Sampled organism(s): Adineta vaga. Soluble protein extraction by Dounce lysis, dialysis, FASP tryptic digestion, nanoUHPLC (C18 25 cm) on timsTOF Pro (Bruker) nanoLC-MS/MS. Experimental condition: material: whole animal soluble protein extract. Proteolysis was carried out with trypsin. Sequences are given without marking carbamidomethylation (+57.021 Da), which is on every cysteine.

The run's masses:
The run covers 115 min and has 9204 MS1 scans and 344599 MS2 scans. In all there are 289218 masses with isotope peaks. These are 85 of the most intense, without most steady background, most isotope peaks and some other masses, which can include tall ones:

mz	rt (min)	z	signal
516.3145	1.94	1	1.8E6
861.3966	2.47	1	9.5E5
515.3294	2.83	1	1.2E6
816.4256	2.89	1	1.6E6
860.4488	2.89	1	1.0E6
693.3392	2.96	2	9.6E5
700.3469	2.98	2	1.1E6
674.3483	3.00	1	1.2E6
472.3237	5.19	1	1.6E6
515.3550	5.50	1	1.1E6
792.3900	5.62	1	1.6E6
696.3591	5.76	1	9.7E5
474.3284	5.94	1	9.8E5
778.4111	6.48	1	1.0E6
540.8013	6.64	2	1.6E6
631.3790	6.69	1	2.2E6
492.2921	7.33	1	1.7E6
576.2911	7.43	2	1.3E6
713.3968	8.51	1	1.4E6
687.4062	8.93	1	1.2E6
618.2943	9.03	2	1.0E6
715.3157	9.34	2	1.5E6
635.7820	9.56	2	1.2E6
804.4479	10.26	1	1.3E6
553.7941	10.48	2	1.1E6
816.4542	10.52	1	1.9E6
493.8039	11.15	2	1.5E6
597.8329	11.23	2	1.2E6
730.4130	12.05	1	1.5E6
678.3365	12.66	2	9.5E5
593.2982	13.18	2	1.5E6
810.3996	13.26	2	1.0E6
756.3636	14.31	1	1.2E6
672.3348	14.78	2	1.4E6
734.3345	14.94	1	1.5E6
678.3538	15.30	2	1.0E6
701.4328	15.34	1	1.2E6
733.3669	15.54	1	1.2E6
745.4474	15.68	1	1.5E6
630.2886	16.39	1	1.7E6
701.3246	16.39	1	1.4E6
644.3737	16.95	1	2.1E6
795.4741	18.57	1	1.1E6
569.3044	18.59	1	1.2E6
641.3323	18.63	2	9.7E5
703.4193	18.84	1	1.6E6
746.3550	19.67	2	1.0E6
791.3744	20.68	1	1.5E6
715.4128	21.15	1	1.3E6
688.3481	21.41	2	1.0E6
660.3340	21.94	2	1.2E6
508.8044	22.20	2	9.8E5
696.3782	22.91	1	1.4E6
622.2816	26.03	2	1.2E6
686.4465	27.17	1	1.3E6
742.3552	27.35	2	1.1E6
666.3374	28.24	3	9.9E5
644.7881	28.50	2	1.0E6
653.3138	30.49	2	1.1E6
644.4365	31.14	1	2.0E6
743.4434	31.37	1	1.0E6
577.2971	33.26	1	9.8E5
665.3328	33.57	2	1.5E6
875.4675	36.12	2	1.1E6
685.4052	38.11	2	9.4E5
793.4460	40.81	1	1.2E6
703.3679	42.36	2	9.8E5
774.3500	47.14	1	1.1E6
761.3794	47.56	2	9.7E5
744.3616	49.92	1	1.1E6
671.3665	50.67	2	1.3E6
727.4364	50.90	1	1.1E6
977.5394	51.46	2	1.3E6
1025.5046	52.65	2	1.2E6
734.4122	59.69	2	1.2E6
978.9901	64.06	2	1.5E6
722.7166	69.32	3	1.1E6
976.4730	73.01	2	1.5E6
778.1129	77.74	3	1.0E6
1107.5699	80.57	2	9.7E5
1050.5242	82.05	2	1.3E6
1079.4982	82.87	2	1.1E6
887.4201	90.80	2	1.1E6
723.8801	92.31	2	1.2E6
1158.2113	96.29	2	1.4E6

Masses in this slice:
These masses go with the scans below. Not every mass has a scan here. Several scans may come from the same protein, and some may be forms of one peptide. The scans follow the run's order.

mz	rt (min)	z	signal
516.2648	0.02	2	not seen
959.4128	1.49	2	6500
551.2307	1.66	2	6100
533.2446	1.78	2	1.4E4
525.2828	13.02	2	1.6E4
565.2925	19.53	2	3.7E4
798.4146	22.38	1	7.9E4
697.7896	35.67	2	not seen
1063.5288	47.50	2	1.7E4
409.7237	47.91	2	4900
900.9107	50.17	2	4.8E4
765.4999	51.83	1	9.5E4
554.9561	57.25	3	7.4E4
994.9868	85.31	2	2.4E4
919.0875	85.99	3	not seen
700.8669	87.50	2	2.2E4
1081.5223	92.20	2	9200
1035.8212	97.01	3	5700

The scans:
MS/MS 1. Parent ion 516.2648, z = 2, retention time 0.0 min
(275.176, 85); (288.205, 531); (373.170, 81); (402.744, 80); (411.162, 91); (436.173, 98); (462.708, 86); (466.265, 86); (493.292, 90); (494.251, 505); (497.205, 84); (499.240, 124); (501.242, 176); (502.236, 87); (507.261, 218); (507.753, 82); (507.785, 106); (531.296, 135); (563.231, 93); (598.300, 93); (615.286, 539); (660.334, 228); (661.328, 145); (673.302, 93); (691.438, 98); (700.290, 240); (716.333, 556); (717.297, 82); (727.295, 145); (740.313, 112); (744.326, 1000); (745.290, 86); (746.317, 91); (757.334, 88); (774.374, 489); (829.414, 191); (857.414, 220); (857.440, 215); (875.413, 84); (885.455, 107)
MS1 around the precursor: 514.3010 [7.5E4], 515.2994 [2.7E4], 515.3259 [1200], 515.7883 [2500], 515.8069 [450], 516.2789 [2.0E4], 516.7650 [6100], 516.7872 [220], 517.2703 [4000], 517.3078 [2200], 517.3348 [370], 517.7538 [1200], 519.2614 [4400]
Peptide candidates:
#1 TRNENEIR - almost certain
Source protein: Uncharacterized protein (XAT740_LOCUS34297, A0A815L9X9, Adineta ricciae)
Matched peaks: [(744.326, "b(6)"), (716.333, "a(6)"), (615.286, "b(5)"), (288.205, "y(2)"), (774.374, "y(6)"), (660.334, "y(5)"), (857.414, "b(7)"), (507.261, "prec-H2O 2+"), (829.414, "a(7)"), (501.242, "b(4)"), (727.295, "b(6)-NH3"), (531.296, "y(4)"), (507.753, "prec-NH3 2+")]

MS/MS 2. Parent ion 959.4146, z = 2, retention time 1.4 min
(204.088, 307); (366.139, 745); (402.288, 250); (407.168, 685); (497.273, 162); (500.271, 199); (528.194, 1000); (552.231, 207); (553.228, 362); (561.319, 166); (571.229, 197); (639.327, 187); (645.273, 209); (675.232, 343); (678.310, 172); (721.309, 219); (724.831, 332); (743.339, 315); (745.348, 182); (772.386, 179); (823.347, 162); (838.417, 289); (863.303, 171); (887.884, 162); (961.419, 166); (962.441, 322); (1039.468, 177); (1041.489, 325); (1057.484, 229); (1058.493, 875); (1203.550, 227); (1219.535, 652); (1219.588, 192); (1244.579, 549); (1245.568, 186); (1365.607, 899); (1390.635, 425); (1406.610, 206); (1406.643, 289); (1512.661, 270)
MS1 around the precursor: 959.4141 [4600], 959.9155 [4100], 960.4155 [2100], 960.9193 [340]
Peptide candidates: no reliable match

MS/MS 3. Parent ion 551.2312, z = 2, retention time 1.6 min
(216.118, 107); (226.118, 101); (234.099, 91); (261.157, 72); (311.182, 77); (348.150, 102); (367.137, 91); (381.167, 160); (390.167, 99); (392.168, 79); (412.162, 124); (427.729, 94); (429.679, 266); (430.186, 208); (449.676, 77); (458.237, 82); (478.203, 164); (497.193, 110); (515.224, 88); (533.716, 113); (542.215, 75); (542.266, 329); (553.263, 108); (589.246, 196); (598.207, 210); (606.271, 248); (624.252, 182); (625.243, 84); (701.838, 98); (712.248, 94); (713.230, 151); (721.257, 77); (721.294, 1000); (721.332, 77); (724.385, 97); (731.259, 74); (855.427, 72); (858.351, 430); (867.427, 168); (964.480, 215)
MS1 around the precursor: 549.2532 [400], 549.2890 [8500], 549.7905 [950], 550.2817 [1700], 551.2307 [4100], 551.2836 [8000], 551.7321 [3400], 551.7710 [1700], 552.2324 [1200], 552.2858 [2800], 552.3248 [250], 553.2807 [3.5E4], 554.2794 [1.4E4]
Peptide candidates:
#1 GWHN(deam)QCGNK - highly likely
#2 GWHNQ(deam)CGNK - less likely
Same sequence; the site is what is uncertain.
Source protein: Angiotensin-converting enzyme (EDS130_LOCUS14438, A0A814G0Q4, Adineta ricciae)
Matched peaks for the first candidate: [(721.294, "y(6)"), (858.351, "y(7)"), (429.679, "y(7) 2+"), (606.271, "y(5)"), (624.252, "b(5)"), (478.203, "y(4)"), (381.167, "b(3)"), (261.157, "y(2)")]

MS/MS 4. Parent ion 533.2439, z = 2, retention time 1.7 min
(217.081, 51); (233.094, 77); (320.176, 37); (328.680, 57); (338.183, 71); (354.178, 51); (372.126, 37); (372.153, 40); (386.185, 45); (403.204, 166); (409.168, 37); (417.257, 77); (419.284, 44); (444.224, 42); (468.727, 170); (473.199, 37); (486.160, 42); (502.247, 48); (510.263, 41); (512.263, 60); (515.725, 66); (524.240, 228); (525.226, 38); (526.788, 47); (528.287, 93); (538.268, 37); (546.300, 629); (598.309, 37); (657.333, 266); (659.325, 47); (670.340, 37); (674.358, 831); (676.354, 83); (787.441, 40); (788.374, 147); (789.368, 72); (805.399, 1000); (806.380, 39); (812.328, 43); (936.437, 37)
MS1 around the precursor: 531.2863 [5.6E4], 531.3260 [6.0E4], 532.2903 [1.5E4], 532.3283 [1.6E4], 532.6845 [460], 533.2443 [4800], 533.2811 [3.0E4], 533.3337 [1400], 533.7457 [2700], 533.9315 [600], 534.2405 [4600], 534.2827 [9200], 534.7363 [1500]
Peptide candidates:
#1 EMMQENKR - almost certain
Source protein: a variant or close relative of Uncharacterized protein (XAT740_LOCUS34297, A0A815L9X9, Adineta ricciae)
Matched peaks: [(805.399, "y(6)"), (674.358, "y(5)"), (546.300, "y(4)"), (657.333, "y(5)-NH3"), (524.240, "prec-H2O 2+"), (468.727, "y(7) 2+"), (403.204, "y(6) 2+"), (788.374, "y(6)-NH3"), (528.287, "y(4)-H2O"), (417.257, "y(3)"), (233.094, "a(2)"), (328.680, "y(5)-H2O 2+"), (372.153, "internal QEN"), (936.437, "y(7)")]

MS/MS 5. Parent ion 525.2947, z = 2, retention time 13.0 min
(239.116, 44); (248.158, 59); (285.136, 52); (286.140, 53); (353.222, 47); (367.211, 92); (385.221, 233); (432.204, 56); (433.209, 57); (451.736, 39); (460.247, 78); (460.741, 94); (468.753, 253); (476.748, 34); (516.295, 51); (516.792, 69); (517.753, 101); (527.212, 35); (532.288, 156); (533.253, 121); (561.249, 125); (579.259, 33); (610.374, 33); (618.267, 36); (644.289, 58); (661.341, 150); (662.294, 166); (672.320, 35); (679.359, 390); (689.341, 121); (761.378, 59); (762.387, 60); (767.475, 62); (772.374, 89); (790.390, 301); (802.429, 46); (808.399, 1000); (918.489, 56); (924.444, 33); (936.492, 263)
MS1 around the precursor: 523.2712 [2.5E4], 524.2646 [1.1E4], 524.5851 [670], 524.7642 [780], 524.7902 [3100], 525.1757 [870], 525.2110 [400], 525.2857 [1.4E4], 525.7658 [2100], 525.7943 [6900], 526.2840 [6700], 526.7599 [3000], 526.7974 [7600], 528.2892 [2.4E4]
Peptide candidates:
#1 IKEFFHTK - almost certain
Source protein: Uncharacterized protein (XAT740_LOCUS34297, A0A815L9X9, Adineta ricciae)
Matched peaks: [(808.399, "y(6)"), (679.359, "y(5)"), (790.390, "y(6)-H2O"), (936.492, "y(7)"), (468.753, "y(7) 2+"), (385.221, "y(3)"), (532.288, "y(4)"), (661.341, "y(5)-H2O"), (561.249, "internal EFFH"), (533.253, "internal FFHT"), (367.211, "y(3)-H2O"), (248.158, "y(2)"), (432.204, "internal FFH"), (918.489, "y(7)-H2O"), (285.136, "internal FH"), (516.295, "prec-H2O 2+"), (353.222, "b(3)-H2O"), (802.429, "b(6)"), (239.116, "internal HT")]

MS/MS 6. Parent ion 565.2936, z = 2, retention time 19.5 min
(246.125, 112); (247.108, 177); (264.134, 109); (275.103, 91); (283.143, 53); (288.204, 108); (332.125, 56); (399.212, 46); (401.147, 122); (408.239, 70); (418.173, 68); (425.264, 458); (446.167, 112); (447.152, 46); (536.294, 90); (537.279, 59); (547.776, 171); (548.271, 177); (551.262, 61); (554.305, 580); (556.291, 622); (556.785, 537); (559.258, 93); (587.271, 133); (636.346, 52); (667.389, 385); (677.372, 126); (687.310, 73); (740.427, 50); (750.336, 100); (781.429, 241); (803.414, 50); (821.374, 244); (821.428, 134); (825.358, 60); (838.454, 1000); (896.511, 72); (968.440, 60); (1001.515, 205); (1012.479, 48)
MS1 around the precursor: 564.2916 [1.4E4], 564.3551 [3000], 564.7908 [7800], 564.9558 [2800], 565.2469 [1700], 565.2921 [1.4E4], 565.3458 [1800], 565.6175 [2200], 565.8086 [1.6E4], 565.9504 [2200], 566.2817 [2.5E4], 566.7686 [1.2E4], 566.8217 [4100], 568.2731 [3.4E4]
Peptide candidates: unassigned

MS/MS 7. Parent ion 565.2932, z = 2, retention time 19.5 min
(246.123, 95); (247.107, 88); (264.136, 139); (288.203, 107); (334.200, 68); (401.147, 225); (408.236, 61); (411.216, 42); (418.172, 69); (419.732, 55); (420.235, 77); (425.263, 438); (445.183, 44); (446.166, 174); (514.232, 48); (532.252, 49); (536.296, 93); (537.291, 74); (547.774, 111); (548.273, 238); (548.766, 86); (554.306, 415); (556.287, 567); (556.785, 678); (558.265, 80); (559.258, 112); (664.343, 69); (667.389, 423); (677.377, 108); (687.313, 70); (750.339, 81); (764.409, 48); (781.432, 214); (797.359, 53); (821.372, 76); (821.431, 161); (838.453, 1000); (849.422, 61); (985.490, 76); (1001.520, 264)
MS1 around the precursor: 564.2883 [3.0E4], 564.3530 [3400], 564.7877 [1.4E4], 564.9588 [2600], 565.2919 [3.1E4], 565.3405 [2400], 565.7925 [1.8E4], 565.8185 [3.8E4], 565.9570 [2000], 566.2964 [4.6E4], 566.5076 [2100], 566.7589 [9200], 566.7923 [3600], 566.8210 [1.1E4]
Peptide candidates: unknown

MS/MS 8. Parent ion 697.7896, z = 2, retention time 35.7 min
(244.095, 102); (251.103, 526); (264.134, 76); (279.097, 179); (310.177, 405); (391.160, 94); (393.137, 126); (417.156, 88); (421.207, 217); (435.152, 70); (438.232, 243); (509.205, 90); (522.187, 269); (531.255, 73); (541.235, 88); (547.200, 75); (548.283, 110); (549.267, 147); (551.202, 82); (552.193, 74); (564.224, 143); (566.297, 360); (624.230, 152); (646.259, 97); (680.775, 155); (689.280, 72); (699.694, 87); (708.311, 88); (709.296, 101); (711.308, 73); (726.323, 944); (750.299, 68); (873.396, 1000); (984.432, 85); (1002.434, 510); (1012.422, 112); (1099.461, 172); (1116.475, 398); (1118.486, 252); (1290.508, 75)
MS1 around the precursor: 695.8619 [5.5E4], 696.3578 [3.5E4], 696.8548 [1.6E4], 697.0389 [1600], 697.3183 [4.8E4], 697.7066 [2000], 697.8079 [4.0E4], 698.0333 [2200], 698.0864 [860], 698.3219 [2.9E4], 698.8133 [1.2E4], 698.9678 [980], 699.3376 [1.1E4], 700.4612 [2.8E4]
Peptide candidates:
#1 DYNEFCQQYK - almost certain
Source protein: RRM domain-containing protein (BJG266_LOCUS3112, A0A813Q769, Adineta steineri)
Matched peaks: [(873.396, "y(6)"), (726.323, "y(5)"), (251.103, "a(2)"), (1002.434, "y(7)"), (310.177, "y(2)"), (1116.475, "y(8)"), (566.297, "y(4)"), (522.187, "b(4)"), (438.232, "y(3)"), (421.207, "y(3)-NH3"), (279.097, "b(2)"), (1099.461, "y(8)-NH3"), (549.267, "y(4)-NH3"), (564.224, "internal FCQQ"), (393.137, "b(3)"), (548.283, "y(4)-H2O"), (244.095, "internal NE"), (709.296, "y(5)-NH3"), (391.160, "internal NEF"), (417.156, "internal CQQ"), (984.432, "y(7)-H2O"), (689.280, "prec-NH3 2+")]

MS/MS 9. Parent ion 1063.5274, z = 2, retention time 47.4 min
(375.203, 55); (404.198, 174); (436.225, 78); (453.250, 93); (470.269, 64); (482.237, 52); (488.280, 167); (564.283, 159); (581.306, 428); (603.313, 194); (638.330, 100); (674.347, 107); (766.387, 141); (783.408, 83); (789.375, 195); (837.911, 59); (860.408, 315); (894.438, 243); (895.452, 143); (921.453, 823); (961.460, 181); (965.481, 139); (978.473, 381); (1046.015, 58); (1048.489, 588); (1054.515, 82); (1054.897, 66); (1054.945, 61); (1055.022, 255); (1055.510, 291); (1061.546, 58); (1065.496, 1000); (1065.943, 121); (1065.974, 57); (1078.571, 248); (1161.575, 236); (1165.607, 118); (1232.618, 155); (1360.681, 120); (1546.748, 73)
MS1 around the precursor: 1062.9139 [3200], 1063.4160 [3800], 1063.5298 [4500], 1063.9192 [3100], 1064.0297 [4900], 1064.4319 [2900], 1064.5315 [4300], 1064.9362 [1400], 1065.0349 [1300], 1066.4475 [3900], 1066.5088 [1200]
Peptide candidates:
#1 AANPAQGQRAISTADADLEAR - almost certain
Source protein: Uncharacterized protein (XAT740_LOCUS34297, A0A815L9X9, Adineta ricciae)
Matched peaks: [(1048.489, "y(10)"), (860.408, "y(8)"), (1055.022, "prec-NH3 2+"), (1078.571, "b(11)"), (894.438, "b(9)"), (1161.575, "y(11)"), (789.375, "y(7)"), (603.313, "y(5)"), (961.460, "y(9)"), (488.280, "y(4)"), (1232.618, "y(12)"), (965.481, "b(10)"), (1165.607, "b(12)"), (674.347, "y(6)"), (1054.515, "prec-H2O 2+"), (470.269, "y(4)-H2O"), (1061.546, "b(11)-NH3"), (375.203, "y(3)"), (482.237, "internal PAQGQ")]

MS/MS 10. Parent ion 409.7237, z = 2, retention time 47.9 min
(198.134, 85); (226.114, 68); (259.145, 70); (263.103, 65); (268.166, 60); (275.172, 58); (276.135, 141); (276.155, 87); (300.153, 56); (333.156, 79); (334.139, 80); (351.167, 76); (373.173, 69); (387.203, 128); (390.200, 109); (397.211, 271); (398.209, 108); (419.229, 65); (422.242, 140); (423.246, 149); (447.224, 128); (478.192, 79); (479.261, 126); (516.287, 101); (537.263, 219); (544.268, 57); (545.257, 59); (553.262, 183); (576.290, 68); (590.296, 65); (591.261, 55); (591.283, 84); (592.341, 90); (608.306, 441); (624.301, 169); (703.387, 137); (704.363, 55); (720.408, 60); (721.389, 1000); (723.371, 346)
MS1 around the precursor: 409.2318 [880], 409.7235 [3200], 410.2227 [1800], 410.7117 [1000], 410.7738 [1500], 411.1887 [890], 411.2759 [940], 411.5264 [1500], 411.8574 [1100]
Peptide candidates:
#1 PLADFQK - almost certain
Source protein: Uncharacterized protein (XAT740_LOCUS34297, A0A815L9X9, Adineta ricciae)
Matched peaks: [(721.389, "y(6)"), (608.306, "y(5)"), (397.211, "b(4)"), (537.263, "y(4)"), (276.135, "internal FQ"), (422.242, "y(3)"), (703.387, "y(6)-H2O"), (447.224, "internal LADF"), (591.283, "y(5)-NH3"), (334.139, "internal ADF"), (590.296, "y(5)-H2O"), (263.103, "internal DF"), (275.172, "y(2)"), (544.268, "b(5)"), (300.153, "internal LAD"), (704.363, "y(6)-NH3")]

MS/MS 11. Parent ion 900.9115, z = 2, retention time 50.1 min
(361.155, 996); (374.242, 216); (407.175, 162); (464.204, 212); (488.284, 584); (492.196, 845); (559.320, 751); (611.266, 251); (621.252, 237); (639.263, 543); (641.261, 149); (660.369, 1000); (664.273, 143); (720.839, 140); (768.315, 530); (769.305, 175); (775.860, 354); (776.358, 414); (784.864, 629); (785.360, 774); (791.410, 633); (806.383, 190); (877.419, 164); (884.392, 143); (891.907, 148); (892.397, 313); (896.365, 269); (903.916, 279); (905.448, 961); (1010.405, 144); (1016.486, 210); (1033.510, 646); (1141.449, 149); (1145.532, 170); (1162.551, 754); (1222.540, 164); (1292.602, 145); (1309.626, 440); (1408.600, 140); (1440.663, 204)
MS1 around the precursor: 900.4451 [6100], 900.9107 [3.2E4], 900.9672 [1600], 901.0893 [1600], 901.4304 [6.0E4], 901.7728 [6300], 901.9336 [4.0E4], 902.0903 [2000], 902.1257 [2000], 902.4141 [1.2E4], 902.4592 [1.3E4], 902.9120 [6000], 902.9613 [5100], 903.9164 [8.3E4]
Peptide candidates:
#1 TMQMFEQNMTANNIK - almost certain
Source protein: Uncharacterized protein (XAT740_LOCUS34297, A0A815L9X9, Adineta ricciae)
Matched peaks: [(660.369, "y(6)"), (361.155, "b(3)"), (905.448, "y(8)"), (492.196, "b(4)"), (785.360, "y(13) 2+ isotope"), (1162.551, "y(10)"), (559.320, "y(5)"), (1033.510, "y(9)"), (791.410, "y(7)"), (784.864, "y(13) 2+"), (488.284, "y(4)"), (639.263, "b(5)"), (768.315, "b(6)"), (1309.626, "y(11)"), (776.358, "y(13)-NH3 2+"), (775.860, "y(13)-H2O 2+"), (892.397, "prec-NH3 2+"), (896.365, "b(7)"), (611.266, "a(5)"), (621.252, "b(5)-H2O"), (374.242, "y(3)"), (464.204, "a(4)"), (1016.486, "y(9)-NH3"), (1440.663, "y(12)"), (1145.532, "y(10)-NH3"), (407.175, "internal QMF"), (1141.449, "b(9)"), (891.907, "prec-H2O 2+"), (1292.602, "y(11)-NH3"), (1010.405, "b(8)"), (720.839, "y(12) 2+")]

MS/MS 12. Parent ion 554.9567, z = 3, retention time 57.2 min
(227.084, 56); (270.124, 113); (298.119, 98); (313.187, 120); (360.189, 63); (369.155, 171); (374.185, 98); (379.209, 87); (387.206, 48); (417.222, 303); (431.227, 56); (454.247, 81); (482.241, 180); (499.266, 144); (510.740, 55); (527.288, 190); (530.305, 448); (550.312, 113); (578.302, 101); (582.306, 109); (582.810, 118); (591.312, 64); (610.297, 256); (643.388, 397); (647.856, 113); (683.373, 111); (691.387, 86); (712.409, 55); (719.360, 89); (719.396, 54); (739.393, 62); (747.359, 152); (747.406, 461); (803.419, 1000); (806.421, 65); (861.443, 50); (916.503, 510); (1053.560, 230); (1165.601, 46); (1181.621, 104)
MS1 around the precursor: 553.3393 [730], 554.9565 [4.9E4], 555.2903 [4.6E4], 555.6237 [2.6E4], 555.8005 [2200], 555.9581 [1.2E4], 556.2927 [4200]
Peptide candidates: unassigned

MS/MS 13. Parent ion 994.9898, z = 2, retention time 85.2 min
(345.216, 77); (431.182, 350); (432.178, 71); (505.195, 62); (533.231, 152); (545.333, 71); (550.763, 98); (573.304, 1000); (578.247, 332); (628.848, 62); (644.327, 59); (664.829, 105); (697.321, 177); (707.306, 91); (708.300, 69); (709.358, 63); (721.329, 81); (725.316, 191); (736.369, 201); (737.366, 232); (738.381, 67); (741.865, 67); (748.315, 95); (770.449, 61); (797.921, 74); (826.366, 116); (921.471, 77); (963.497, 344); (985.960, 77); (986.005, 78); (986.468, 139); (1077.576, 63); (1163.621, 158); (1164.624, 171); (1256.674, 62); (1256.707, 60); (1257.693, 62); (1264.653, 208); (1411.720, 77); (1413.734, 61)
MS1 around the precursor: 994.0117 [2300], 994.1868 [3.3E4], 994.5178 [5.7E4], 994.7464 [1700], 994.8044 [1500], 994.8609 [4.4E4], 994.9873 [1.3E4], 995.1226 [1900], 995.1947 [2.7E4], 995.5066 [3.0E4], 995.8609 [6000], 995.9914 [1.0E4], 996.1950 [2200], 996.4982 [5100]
Peptide candidates:
#1 TAEEFFTSINLYPMTPK - almost certain
Source protein: Angiotensin-converting enzyme (EDS130_LOCUS14438, A0A814G0Q4, Adineta ricciae)
Matched peaks: [(573.304, "y(5)"), (431.182, "b(4)"), (963.497, "y(8)"), (578.247, "b(5)"), (1264.653, "y(11)"), (736.369, "y(6)"), (725.316, "b(6)"), (697.321, "a(6)"), (1164.624, "y(10) isotope"), (1163.621, "y(10)"), (986.468, "prec-NH3 2+"), (826.366, "b(7)"), (707.306, "b(6)-H2O"), (1411.720, "y(12)"), (345.216, "y(3)")]

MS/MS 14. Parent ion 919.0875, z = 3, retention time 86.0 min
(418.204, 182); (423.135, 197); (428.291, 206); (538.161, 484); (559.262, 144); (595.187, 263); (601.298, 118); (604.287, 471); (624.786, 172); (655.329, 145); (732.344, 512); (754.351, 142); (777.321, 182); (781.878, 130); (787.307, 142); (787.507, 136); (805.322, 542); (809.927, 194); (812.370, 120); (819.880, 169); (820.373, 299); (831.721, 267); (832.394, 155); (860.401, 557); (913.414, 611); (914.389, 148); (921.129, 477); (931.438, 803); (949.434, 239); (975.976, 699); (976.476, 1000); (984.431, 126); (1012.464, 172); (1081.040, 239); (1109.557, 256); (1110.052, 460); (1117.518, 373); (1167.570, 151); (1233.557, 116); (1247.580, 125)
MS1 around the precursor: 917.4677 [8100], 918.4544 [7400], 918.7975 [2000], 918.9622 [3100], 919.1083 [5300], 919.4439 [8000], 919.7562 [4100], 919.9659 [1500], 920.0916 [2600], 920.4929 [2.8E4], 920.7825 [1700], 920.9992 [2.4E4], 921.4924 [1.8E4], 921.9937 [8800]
Peptide candidates:
#1 FDCDGPIPAHLLGNMWAQQWQDR - almost certain
Source protein: Angiotensin-converting enzyme (EDS130_LOCUS14438, A0A814G0Q4, Adineta ricciae)
Matched peaks: [(976.476, "y(16) 2+ isotope"), (931.438, "y(7)"), (975.976, "y(16) 2+"), (913.414, "prec-NH3 3+"), (860.401, "y(6)"), (805.322, "b(7)"), (732.344, "y(5)"), (538.161, "b(4)"), (604.287, "y(4)"), (1110.052, "y(19) 2+ isotope"), (1117.518, "y(8)"), (831.721, "y(21) 3+"), (595.187, "b(5)"), (1109.557, "y(19) 2+"), (1081.040, "y(18) 2+"), (423.135, "b(3)"), (418.204, "y(3)"), (777.321, "a(7)"), (1012.464, "b(18) 2+"), (624.786, "y(9) 2+"), (819.880, "b(15) 2+"), (559.262, "y(8) 2+"), (787.307, "b(7)-H2O"), (754.351, "b(14) 2+"), (1233.557, "b(21) 2+")]

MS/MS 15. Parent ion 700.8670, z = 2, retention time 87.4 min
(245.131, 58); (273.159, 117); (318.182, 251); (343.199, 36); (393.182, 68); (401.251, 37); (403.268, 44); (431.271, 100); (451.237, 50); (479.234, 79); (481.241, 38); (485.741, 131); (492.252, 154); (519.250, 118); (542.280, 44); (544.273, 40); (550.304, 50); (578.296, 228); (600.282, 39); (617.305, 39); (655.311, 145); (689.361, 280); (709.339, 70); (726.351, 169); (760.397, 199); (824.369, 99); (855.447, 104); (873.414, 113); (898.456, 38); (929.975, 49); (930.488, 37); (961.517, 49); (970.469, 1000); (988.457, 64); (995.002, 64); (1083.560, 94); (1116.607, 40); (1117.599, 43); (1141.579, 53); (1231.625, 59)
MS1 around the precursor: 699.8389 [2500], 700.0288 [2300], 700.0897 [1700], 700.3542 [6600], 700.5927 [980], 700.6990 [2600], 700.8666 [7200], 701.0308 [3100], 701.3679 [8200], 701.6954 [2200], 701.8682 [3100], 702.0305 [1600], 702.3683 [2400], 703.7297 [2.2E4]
Peptide candidates:
#1 VAFLPFAYVMDK - almost certain
Source protein: a variant or close relative of Angiotensin-converting enzyme (EDS130_LOCUS14438, A0A814G0Q4, Adineta ricciae)
Matched peaks: [(970.469, "y(8)"), (318.182, "b(3)"), (578.296, "internal PFAYV"), (726.351, "y(6)"), (492.252, "y(4)"), (655.311, "y(5)"), (485.741, "y(8) 2+"), (873.414, "y(7)"), (431.271, "b(4)"), (1083.560, "y(9)"), (479.234, "internal PFAY"), (709.339, "internal PFAYVM"), (393.182, "y(3)"), (542.280, "y(9) 2+"), (403.268, "a(4)")]
Likely also present: IMFIDDHIGVSIAGLASDAR [z=3] - b(2) 245.131, y(5) 519.250, y(7) 689.361, y(8) 760.397, y(12) 1116.607, b(10) 1141.579

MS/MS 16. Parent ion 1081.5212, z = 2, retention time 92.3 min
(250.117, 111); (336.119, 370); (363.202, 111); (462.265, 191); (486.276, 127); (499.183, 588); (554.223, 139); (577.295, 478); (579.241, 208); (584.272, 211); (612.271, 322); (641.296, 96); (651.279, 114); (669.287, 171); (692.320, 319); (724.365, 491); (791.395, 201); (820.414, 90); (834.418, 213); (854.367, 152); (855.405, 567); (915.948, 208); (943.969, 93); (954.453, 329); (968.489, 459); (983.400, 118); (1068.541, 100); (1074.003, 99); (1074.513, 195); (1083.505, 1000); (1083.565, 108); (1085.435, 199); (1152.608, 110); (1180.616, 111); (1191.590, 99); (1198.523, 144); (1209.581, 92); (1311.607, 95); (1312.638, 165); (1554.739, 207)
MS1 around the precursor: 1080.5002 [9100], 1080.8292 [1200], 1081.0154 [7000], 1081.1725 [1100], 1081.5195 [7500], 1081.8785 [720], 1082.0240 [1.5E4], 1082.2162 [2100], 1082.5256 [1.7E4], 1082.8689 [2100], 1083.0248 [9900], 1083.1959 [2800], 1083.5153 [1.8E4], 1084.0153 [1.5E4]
Peptide candidates: unassigned
Seems to contain ions of: NYFENTDVLIYVIDSSDR [z=2] - b(4) 554.223, y(5) 579.241, y(6) 692.320, y(8) 954.453, y(10) 1180.616, b(10) 1209.581

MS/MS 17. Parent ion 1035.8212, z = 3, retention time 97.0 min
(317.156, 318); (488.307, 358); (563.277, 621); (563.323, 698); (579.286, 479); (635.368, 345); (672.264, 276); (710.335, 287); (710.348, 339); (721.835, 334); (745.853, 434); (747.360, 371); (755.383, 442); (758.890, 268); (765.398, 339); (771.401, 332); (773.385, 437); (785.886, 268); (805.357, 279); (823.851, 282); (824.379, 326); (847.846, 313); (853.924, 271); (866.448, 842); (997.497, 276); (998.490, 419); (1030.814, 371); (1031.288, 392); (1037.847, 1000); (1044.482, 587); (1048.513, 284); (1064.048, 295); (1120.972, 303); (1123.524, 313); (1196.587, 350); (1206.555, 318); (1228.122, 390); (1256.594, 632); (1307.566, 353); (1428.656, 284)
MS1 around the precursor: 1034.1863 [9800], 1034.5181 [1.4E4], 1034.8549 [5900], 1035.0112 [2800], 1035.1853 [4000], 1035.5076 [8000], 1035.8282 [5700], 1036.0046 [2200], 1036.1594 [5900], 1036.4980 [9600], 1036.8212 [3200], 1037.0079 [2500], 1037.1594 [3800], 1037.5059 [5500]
Peptide candidates:
#1 LGAMDATLSTLESEASSMNAQMTMASVMVK - highly likely
Source protein: Uncharacterized protein (XAT740_LOCUS34297, A0A815L9X9, Adineta ricciae)
Matched peaks: [(866.448, "y(8)"), (563.323, "y(5)"), (563.277, "y(10) 2+"), (755.383, "b(8)-H2O"), (773.385, "b(8)"), (1196.587, "y(11)"), (765.398, "y(7)"), (1123.524, "y(21) 2+"), (997.497, "y(9)")]

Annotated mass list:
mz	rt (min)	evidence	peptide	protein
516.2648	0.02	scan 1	TRNENEIR	Uncharacterized protein (A0A815L9X9)
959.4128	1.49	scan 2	unassigned	-
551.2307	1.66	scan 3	GWHN(deam)QCGNK (site uncertain)	Angiotensin-converting enzyme (A0A814G0Q4)
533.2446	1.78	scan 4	EMMQENKR	a variant or close relative of Uncharacterized protein (A0A815L9X9)
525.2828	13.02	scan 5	IKEFFHTK	Uncharacterized protein (A0A815L9X9)
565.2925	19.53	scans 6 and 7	unassigned	-
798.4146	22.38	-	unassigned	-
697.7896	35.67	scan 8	DYNEFCQQYK	RRM domain-containing protein (A0A813Q769)
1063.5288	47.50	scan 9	AANPAQGQRAISTADADLEAR	Uncharacterized protein (A0A815L9X9)
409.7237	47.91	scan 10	PLADFQK	Uncharacterized protein (A0A815L9X9)
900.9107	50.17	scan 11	TMQMFEQNMTANNIK	Uncharacterized protein (A0A815L9X9)
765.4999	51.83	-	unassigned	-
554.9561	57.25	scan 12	unassigned	-
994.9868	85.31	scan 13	TAEEFFTSINLYPMTPK	Angiotensin-converting enzyme (A0A814G0Q4)
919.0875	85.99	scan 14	FDCDGPIPAHLLGNMWAQQWQDR	Angiotensin-converting enzyme (A0A814G0Q4)
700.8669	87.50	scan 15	VAFLPFAYVMDK	a variant or close relative of Angiotensin-converting enzyme (A0A814G0Q4)
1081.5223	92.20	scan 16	unassigned	-
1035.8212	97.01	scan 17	LGAMDATLSTLESEASSMNAQMTMASVMVK	Uncharacterized protein (A0A815L9X9)

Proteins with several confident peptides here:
- Scans 1, 4, 5, 9, 10, 11 and 17: 7 peptides of Uncharacterized protein (XAT740_LOCUS34297, A0A815L9X9, Adineta ricciae) or of its close relatives.
- Scans 3, 13, 14 and 15: 4 peptides of Angiotensin-converting enzyme (EDS130_LOCUS14438, A0A814G0Q4, Adineta ricciae) or of its close relatives.